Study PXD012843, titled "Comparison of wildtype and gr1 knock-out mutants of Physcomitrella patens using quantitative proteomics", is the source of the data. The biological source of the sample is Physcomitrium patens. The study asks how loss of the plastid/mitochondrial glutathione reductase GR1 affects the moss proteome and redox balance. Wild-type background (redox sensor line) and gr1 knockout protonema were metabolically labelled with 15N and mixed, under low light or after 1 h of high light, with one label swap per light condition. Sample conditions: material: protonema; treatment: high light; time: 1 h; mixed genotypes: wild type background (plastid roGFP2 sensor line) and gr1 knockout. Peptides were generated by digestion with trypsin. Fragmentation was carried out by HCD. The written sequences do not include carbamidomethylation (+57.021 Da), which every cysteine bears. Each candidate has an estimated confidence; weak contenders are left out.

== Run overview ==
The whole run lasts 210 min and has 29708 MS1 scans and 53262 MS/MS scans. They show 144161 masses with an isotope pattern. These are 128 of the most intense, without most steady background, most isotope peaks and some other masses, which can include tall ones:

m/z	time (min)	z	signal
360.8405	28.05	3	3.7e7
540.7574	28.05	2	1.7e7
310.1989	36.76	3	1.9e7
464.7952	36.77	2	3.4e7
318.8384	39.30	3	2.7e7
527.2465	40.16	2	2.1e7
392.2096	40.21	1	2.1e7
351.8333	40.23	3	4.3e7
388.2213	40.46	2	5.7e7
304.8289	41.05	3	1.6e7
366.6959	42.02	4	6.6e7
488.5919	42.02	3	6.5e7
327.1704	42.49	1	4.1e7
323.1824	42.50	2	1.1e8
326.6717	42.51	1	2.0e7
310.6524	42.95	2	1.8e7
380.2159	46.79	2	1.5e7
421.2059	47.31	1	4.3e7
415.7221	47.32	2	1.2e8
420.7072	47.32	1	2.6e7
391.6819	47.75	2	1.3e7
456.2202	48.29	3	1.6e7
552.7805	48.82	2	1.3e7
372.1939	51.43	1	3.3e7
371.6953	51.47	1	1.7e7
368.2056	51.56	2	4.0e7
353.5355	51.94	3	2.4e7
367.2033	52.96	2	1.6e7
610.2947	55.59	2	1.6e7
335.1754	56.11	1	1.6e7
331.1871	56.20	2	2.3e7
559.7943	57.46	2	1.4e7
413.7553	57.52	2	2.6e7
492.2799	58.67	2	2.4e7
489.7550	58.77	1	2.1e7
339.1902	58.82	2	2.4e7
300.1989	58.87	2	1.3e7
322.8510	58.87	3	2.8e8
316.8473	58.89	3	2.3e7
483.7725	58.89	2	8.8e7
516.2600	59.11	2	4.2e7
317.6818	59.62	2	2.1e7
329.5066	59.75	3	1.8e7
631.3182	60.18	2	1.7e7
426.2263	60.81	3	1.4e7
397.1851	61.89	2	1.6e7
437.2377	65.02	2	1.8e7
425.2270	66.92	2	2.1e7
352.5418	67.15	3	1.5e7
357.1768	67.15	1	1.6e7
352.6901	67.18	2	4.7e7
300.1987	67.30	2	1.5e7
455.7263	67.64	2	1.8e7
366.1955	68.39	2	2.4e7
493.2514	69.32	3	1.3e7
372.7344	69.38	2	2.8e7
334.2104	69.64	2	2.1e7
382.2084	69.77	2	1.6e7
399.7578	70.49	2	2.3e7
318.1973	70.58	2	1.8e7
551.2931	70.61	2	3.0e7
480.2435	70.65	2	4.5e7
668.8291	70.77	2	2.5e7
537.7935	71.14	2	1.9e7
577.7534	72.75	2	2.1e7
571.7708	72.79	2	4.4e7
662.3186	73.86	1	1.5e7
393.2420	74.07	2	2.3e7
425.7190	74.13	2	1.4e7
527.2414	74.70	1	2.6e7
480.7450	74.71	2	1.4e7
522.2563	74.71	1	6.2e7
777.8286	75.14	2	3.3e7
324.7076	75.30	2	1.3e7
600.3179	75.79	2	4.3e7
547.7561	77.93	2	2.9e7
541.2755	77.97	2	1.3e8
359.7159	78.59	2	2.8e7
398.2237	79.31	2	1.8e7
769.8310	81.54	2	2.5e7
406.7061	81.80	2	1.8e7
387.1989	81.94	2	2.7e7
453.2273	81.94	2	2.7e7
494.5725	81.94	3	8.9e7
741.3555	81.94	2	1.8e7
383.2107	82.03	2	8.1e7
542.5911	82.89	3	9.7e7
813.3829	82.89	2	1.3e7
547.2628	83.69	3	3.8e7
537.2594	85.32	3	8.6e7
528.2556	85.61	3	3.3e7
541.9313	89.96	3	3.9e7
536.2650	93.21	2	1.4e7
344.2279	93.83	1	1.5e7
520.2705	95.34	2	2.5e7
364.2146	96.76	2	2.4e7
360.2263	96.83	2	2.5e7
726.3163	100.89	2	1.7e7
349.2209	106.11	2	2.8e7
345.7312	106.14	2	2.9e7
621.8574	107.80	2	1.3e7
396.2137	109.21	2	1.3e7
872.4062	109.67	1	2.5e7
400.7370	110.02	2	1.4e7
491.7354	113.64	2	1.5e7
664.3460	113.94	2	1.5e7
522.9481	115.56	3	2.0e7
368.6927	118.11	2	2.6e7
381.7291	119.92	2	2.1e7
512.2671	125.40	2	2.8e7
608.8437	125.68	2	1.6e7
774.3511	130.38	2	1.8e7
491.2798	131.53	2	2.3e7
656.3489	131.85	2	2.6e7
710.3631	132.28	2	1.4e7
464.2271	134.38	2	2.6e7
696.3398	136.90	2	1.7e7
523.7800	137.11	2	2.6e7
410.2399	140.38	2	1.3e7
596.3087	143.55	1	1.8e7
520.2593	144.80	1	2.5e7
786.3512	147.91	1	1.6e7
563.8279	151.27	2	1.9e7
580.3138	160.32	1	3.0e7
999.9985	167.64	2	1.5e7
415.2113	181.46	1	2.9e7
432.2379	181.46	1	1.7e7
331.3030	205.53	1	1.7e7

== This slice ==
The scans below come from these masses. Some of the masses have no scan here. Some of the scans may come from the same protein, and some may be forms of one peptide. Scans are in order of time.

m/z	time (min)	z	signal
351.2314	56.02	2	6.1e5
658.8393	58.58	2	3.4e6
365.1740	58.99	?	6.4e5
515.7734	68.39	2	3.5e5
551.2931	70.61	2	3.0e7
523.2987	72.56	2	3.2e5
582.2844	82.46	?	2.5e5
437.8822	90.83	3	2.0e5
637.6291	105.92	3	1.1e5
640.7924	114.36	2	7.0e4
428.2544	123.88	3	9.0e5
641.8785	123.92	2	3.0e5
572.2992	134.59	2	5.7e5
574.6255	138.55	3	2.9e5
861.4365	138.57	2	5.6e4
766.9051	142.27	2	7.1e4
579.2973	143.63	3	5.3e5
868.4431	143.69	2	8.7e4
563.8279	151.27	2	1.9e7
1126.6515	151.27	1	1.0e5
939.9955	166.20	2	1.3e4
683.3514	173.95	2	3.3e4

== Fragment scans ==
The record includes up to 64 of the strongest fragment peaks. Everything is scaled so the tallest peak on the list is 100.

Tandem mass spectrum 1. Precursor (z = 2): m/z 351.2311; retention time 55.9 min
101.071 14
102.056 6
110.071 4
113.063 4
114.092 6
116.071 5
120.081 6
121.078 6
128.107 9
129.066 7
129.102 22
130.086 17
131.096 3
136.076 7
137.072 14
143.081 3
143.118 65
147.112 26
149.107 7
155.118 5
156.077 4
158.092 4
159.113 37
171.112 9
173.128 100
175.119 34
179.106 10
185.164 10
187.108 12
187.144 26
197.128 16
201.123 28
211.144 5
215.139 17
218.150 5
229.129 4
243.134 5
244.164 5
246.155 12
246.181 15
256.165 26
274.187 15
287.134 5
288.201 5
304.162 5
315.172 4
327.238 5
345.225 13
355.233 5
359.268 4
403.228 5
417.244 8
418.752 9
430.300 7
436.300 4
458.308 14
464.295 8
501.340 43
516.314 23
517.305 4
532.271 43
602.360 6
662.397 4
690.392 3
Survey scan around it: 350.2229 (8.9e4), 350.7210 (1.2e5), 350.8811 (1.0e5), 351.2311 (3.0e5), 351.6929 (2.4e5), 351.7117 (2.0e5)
Hits:
1. TVAALVK (prob. 0.85)
2. anything else (prob. 0.15)
Explained peaks: a(2) (173.128) | y(5) (501.340) | b(2) (201.123) | int(AAL) (256.165) | y(1) (147.112) | y(1)-H2O (129.102) | y(1)-NH3 (130.086) | y(2) (246.181) | y(4) (430.300) | int(VAAL) (355.233) | a(3) (244.164) | y(3) (359.268)

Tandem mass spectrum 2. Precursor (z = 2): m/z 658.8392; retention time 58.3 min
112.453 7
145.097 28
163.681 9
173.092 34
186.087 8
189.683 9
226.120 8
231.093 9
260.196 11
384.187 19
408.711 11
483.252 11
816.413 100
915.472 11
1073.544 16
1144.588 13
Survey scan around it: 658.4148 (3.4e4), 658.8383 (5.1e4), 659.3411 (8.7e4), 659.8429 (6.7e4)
Hits:
1. TAAGTVPVEGTGEK (prob. 0.90)
Explained peaks: y(8) (816.413) | b(2) (173.092) | a(2) (145.097) | b(5)-H2O (384.187) | y(11) (1073.544) | y(12) (1144.588) | y(9) (915.472) | b(6)-H2O (483.252) | y(8)(2+) (408.711) | b(3)-H2O (226.120)

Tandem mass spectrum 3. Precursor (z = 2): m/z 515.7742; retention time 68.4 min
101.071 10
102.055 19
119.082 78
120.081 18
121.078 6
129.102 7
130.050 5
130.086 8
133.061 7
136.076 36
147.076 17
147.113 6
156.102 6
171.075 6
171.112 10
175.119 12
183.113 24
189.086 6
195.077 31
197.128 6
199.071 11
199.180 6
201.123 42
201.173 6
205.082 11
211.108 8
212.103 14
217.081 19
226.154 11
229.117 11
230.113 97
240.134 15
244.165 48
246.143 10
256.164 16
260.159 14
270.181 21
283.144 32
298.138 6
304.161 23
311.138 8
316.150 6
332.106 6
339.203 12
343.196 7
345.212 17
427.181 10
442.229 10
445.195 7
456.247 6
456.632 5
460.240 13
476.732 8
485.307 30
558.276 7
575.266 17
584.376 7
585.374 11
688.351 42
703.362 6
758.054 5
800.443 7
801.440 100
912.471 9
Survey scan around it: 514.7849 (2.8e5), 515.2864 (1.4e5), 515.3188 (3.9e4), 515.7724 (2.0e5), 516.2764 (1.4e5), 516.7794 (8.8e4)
Hits:
1. TQIIDDTPK (prob. 0.99)
Explained peaks: y(7) (801.440) | b(2) (230.113) | y(2) (244.165) | y(6) (688.351) | y(5) (575.266) | y(3) (345.212) | b(2)-H2O (212.103) | y(4) (460.240) | y(2)-H2O (226.154) | imm Q (101.071) | y(4)-H2O (442.229) | y(8)-NH3 (912.471) | y(1)-NH3 (130.086) | int(IDDT) (445.195) | b(3) (343.196) | y(1)-H2O (129.102) | int(DDT) (332.106) | y(1) (147.113) | y(8)-H2O(2+) (456.247)

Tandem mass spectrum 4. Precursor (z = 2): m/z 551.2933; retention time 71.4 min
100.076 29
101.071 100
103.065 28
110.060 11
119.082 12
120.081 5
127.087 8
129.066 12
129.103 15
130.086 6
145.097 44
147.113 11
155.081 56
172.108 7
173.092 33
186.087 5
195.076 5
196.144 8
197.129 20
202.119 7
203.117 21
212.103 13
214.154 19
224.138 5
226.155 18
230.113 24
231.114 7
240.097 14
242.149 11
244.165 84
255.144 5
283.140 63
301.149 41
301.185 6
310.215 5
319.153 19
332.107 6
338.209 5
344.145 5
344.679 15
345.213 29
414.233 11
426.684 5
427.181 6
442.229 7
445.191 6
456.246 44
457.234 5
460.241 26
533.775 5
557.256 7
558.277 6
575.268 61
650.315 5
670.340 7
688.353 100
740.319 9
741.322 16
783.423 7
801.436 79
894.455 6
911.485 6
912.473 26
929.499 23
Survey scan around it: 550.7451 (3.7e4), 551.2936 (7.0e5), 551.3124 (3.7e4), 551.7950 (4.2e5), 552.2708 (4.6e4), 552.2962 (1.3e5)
Compared with scan 3, the neutral mass is about 71.04 Da heavier. Shared peaks include scan 3's y(1), y(2), y(3), y(4), y(5), y(6) and y(7). Moved by the same mass: that scan's b(2) to 301.149 (b(3) here), b(3) to 414.233 (b(4) here).
Hits:
1. ATQIIDDTPK (prob. 0.99)
Explained peaks: y(6) (688.353) | imm Q (101.071) | y(2) (244.165) | y(7) (801.436) | b(3)-H2O (283.140) | y(5) (575.268) | b(2)-H2O (155.081) | a(2) (145.097) | y(8)-H2O(2+) (456.246) | b(3) (301.149) | b(2) (173.092) | y(3) (345.213) | y(4) (460.241) | y(8)-NH3 (912.473) | int(TQ) (230.113) | y(8) (929.499) | int(QI-CO) (214.154) | y(2)-H2O (226.155) | y(1)-H2O (129.103) | y(6)(2+) (344.679) | int(TQ-H2O) (212.103) | b(4) (414.233) | y(1) (147.113) | int(QI) (242.149) | y(6)-H2O (670.340) | y(7)-H2O (783.423) | y(5)-H2O (557.256) | y(4)-H2O (442.229) | int(TQ-CO) (202.119) | int(IDDT) (445.191) | y(8)-H2O (911.485) | y(1)-NH3 (130.086) | int(DDT) (332.107) | int(IDD) (344.145)

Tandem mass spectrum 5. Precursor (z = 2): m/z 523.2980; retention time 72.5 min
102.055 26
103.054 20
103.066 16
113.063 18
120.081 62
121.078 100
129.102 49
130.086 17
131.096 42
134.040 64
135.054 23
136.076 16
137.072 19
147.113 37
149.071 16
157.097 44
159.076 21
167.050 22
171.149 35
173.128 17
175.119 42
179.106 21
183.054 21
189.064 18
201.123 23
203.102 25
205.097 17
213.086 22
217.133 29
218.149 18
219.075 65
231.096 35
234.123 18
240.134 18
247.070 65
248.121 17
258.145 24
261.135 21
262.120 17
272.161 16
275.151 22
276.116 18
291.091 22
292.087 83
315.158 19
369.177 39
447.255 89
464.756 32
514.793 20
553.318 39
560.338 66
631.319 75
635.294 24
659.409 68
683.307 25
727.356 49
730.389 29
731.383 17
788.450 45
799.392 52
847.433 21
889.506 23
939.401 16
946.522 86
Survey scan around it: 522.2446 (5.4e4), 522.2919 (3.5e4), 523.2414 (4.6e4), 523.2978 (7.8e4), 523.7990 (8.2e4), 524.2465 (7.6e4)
Hits:
1. VGTEVLGTAAK (prob. 0.99)
Explained peaks: y(5) (447.255) | y(10) (946.522) | y(7) (659.409) | y(6) (560.338) | a(2) (129.102) | y(8) (788.450) | b(2) (157.097) | b(4)-H2O (369.177) | y(1) (147.113) | y(10)-H2O(2+) (464.756) | imm E (102.055) | b(3) (258.145) | y(2)-NH3 (201.123) | y(9) (889.506) | b(3)-H2O (240.134) | y(2) (218.149) | y(1)-NH3 (130.086) | y(3)-NH3 (272.161)

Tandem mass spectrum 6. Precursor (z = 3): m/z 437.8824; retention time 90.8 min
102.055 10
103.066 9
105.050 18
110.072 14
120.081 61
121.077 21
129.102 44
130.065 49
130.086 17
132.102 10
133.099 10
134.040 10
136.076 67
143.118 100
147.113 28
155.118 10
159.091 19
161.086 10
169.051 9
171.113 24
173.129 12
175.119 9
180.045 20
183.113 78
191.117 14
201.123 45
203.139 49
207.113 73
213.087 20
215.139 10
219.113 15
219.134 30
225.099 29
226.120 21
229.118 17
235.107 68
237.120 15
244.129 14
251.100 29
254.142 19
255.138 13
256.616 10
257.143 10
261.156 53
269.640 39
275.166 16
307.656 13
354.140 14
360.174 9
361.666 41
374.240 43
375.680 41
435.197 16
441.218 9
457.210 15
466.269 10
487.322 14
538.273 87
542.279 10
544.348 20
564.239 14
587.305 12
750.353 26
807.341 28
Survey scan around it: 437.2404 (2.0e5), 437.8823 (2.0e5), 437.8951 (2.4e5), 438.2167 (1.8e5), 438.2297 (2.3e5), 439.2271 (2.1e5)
Hits:
1. GIIDYPDPHER (prob. 0.99)
Explained peaks: a(2) (143.118) | y(4) (538.273) | imm Y (136.076) | y(6)(2+) (375.680) | y(4)(2+) (269.640) | y(6) (750.353) | b(2) (171.113) | y(7)(2+) (457.210) | imm H (110.072) | imm E (102.055) | y(3) (441.218) | y(1) (175.119)

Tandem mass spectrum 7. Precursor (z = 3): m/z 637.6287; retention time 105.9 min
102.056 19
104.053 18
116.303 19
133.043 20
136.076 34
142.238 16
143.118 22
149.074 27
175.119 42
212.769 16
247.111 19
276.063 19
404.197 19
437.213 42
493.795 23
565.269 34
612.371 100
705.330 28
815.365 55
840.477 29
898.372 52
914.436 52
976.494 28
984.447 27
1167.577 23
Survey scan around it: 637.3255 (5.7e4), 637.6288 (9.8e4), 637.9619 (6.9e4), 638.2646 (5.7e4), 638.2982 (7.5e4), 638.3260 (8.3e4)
Hits:
1. SAENHLYVVEGM[Oxidation]QFDR (prob. 0.90)
Explained peaks: b(7) (815.365) | y(7) (898.372) | b(8) (914.436) | y(3) (437.213) | y(1) (175.119) | y(4) (565.269) | imm Y (136.076) | y(6)-CH4SO (705.330) | imm E (102.056) | imm M (104.053)

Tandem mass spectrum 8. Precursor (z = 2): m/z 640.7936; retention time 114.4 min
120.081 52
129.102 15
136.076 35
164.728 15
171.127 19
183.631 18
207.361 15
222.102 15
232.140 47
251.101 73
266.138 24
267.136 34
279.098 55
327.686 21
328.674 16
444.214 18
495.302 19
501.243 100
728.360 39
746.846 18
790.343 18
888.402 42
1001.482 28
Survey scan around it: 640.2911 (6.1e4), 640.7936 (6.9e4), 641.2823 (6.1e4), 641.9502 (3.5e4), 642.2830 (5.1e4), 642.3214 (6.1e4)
Hits:
1. DYLCNLGPDGR isolated at M+1 (prob. 0.99)
Explained peaks: y(5) (501.243) | a(2) (251.101) | b(2) (279.098) | y(2) (232.140) | y(8) (888.402) | y(7) (728.360) | imm Y (136.076) | y(9) (1001.482) | y(4) (444.214)

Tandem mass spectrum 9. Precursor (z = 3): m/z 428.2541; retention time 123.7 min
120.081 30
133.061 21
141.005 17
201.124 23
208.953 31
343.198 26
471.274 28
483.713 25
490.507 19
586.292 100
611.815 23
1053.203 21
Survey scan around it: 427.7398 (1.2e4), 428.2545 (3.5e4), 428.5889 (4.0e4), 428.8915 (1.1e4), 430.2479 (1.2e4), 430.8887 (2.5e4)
Hits:
1. RSGLGDILKPLN (prob. 0.85)
2. anything else (prob. 0.15)
Explained peaks: b(6) (586.292) | b(5) (471.274) | y(3) (343.198) | y(1) (133.061)

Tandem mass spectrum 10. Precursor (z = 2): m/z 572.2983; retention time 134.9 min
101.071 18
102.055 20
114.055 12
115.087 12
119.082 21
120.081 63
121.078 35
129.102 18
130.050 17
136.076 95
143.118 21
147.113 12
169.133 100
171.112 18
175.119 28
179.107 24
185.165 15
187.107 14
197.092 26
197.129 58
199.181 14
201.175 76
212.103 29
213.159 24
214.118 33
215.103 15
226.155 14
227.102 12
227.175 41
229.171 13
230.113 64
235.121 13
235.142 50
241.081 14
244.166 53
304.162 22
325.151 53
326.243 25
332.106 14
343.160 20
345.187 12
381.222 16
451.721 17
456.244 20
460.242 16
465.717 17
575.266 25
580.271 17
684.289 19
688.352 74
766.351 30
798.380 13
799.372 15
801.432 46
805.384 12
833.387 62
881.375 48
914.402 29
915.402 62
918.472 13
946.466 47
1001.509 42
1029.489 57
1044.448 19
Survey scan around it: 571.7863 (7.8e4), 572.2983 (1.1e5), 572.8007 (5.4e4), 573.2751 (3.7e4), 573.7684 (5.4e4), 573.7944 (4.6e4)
Relative to scan 4, the neutral mass is about 42.01 Da heavier. Shared peaks include scan 4's y(1), y(2), y(4), y(5), y(6) and y(7). Moved by the same mass: scan 4's b(2) to 215.103, b(3) to 343.160, b(4) to 456.244.
Hits:
1. [Acetyl]-ATQIIDDTPK (prob. 0.99)
Explained peaks: y(6) (688.352) | b(3)-H2O (325.151) | y(2) (244.166) | y(7) (801.432) | b(2)-H2O (197.092) | y(5) (575.266) | b(4) (456.244) | b(3) (343.160) | imm Q (101.071) | y(1)-H2O (129.102) | y(4) (460.242) | b(2) (215.103) | b(7) (799.372) | y(2)-H2O (226.155) | a(2) (187.107) | int(DDT) (332.106) | b(1) (114.055) | y(1) (147.113)

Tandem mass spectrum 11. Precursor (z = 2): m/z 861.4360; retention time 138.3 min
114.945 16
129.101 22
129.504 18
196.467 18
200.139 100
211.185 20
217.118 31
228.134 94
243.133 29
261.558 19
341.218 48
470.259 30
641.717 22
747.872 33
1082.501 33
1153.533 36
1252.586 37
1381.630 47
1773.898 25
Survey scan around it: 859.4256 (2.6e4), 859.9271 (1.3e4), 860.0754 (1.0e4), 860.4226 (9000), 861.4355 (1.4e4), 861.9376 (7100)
Hits:
1. NLIEVAEQEYEKEK (prob. 0.90)
Explained peaks: a(2) (200.139) | b(2) (228.134) | b(3) (341.218) | y(11) (1381.630) | y(10) (1252.586) | y(9) (1153.533) | y(8) (1082.501) | y(12)(2+) (747.872) | b(4) (470.259) | int(IE) (243.133) | y(1)-H2O (129.101)

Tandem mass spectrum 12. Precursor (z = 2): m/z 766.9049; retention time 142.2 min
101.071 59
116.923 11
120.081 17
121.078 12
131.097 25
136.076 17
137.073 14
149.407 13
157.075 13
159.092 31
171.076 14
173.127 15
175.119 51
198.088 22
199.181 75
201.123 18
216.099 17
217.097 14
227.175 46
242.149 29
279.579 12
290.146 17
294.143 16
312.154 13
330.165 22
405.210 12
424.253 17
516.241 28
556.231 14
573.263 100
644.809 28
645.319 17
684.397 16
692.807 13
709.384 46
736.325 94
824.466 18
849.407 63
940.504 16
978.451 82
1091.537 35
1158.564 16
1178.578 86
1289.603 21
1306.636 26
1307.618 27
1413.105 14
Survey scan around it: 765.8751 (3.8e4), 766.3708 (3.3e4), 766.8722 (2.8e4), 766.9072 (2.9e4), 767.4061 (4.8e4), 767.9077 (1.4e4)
Hits:
1. LLQSLELYGPEDR (prob. 0.99)
Explained peaks: y(5) (573.263) | y(6) (736.325) | y(10) (1178.578) | y(8) (978.451) | a(2) (199.181) | y(7) (849.407) | imm Q (101.071) | y(1) (175.119) | b(2) (227.175) | y(9) (1091.537) | int(LQ) (242.149) | y(11)-H2O(2+) (644.809) | y(4) (516.241) | y(11) (1306.636) | int(SLE) (330.165) | int(QS-H2O) (198.088) | y(11)-NH3 (1289.603) | int(SL) (201.123) | y(2) (290.146) | imm Y (136.076) | b(4)-H2O (424.253) | int(QS) (216.099) | b(6) (684.397) | int(SL-CO) (173.127) | y(5)-NH3 (556.231) | int(SLE-H2O) (312.154)

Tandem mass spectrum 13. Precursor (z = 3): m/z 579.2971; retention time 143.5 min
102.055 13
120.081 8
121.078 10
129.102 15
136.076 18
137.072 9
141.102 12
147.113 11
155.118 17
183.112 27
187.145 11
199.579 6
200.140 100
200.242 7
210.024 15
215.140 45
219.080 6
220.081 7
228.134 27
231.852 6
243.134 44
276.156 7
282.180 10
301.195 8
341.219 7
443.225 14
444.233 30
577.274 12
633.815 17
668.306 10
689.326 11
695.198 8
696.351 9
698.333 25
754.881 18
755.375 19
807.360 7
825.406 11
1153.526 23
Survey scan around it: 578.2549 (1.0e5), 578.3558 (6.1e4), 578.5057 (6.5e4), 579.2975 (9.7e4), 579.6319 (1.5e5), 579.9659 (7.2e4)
Hits:
1. NLIEIAEQEYEKEK (prob. 0.99)
Explained peaks: a(2) (200.140) | int(IE-CO) (215.140) | int(IE) (243.134) | b(2) (228.134) | y(11)(2+) (698.333) | y(9) (1153.526) | y(12)(2+) (754.881) | imm Y (136.076) | y(10)(2+) (633.815) | y(1)-H2O (129.102) | imm E (102.055) | y(9)(2+) (577.274) | y(1) (147.113) | y(11)-H2O(2+) (689.326) | y(6) (825.406) | y(5) (696.351) | b(3) (341.219) | y(2) (276.156)

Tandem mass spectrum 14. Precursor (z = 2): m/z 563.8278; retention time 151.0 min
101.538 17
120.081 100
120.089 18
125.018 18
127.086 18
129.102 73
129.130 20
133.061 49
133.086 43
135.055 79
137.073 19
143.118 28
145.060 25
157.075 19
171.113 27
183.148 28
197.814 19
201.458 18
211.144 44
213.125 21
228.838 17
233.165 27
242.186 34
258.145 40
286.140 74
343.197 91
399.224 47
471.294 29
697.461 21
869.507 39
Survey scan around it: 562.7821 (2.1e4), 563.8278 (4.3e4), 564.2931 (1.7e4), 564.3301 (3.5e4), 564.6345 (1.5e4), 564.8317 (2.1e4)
Hits:
1. SGLGDILKPLN (prob. 0.99)
Explained peaks: y(3) (343.197) | int(LGD) (286.140) | y(1) (133.061) | int(LGDI) (399.224) | b(3) (258.145) | y(8) (869.507) | y(4) (471.294) | b(2) (145.060) | y(6) (697.461)

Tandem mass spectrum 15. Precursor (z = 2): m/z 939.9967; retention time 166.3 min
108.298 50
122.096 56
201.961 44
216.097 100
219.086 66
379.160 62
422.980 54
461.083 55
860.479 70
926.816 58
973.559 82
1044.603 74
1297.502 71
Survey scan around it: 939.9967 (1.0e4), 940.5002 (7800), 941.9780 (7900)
Hits:
1. SQYLDDIAILTN[Deamidated]GTVVR (prob. 0.75)
2. anything else (prob. 0.25)
Explained peaks: b(2) (216.097) | y(9) (973.559) | y(10) (1044.603) | y(8) (860.479) | b(3) (379.160)

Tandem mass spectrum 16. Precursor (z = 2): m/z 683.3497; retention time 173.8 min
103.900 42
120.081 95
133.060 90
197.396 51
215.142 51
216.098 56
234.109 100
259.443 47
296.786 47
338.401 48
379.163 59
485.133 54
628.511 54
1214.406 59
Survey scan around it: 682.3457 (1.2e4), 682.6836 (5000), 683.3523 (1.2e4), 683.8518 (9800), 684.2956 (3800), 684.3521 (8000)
Hits:
1. SQYLDDIAILTN (prob. 0.85)
2. anything else (prob. 0.15)
Explained peaks: y(2) (234.109) | y(1) (133.060) | b(3) (379.163) | b(2) (216.098)

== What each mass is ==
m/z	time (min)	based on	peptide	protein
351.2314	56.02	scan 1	TVAALVK	a variant or close relative of RuBisCO large subunit-binding protein subunit beta, chloroplastic (A9TNZ2)
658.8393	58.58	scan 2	TAAGTVPVEGTGEK	Dehydrin (A0A7I4AP25)
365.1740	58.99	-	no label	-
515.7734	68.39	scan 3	TQIIDDTPK	psbH
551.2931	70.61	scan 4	ATQIIDDTPK	psbH
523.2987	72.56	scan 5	VGTEVLGTAAK	RuBisCO large subunit-binding protein subunit beta, chloroplastic (A9TNZ2)
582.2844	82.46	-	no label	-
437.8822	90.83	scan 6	GIIDYPDPHER	Uncharacterized protein (A0A2K1J6N1)
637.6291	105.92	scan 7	SAENHLYVVEGM[Oxidation]QFDR	a variant or close relative of RuBisCO large subunit-binding protein subunit beta, chloroplastic (A9TNZ2)
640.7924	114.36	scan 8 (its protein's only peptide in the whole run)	DYLCNLGPDGR isolated at M+1	COP-II coat subunit (A0A2K1L9C2) (rests on one peptide)
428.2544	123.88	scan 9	RSGLGDILKPLN	psbH
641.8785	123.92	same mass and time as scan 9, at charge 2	RSGLGDILKPLN	psbH
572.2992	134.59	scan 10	[Acetyl]-ATQIIDDTPK	psbH
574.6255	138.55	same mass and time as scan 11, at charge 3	NLIEVAEQEYEKEK	a variant or close relative of RuBisCO large subunit-binding protein subunit beta, chloroplastic (A9TNZ2)
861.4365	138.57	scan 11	NLIEVAEQEYEKEK	a variant or close relative of RuBisCO large subunit-binding protein subunit beta, chloroplastic (A9TNZ2)
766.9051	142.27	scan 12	LLQSLELYGPEDR	W2 domain-containing protein (A9U4Y1)
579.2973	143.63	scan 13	NLIEIAEQEYEKEK	RuBisCO large subunit-binding protein subunit beta, chloroplastic (A9TNZ2)
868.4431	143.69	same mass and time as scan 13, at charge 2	NLIEIAEQEYEKEK	RuBisCO large subunit-binding protein subunit beta, chloroplastic (A9TNZ2)
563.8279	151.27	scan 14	SGLGDILKPLN	psbH
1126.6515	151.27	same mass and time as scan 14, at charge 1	SGLGDILKPLN	psbH
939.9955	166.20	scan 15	SQYLDDIAILTN[Deamidated]GTVVR (uncertain)	RuBisCO large subunit-binding protein subunit beta, chloroplastic (A9TNZ2), if the peptide is right
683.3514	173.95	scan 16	SQYLDDIAILTN	RuBisCO large subunit-binding protein subunit beta, chloroplastic (A9TNZ2)

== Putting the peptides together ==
- Scans 1, 5, 7, 11, 13 and 16: 6 peptides of RuBisCO large subunit-binding protein subunit beta, chloroplastic (LOC112278348, A9TNZ2) or of its close relatives. Scan 15 may belong here too.
- Scans 3, 4, 9, 10 and 14: 4 peptides of Photosystem II reaction center protein H (psbH, Q6YXN1). These scans cover residues 2-11 and 16-27 of its 74 residues.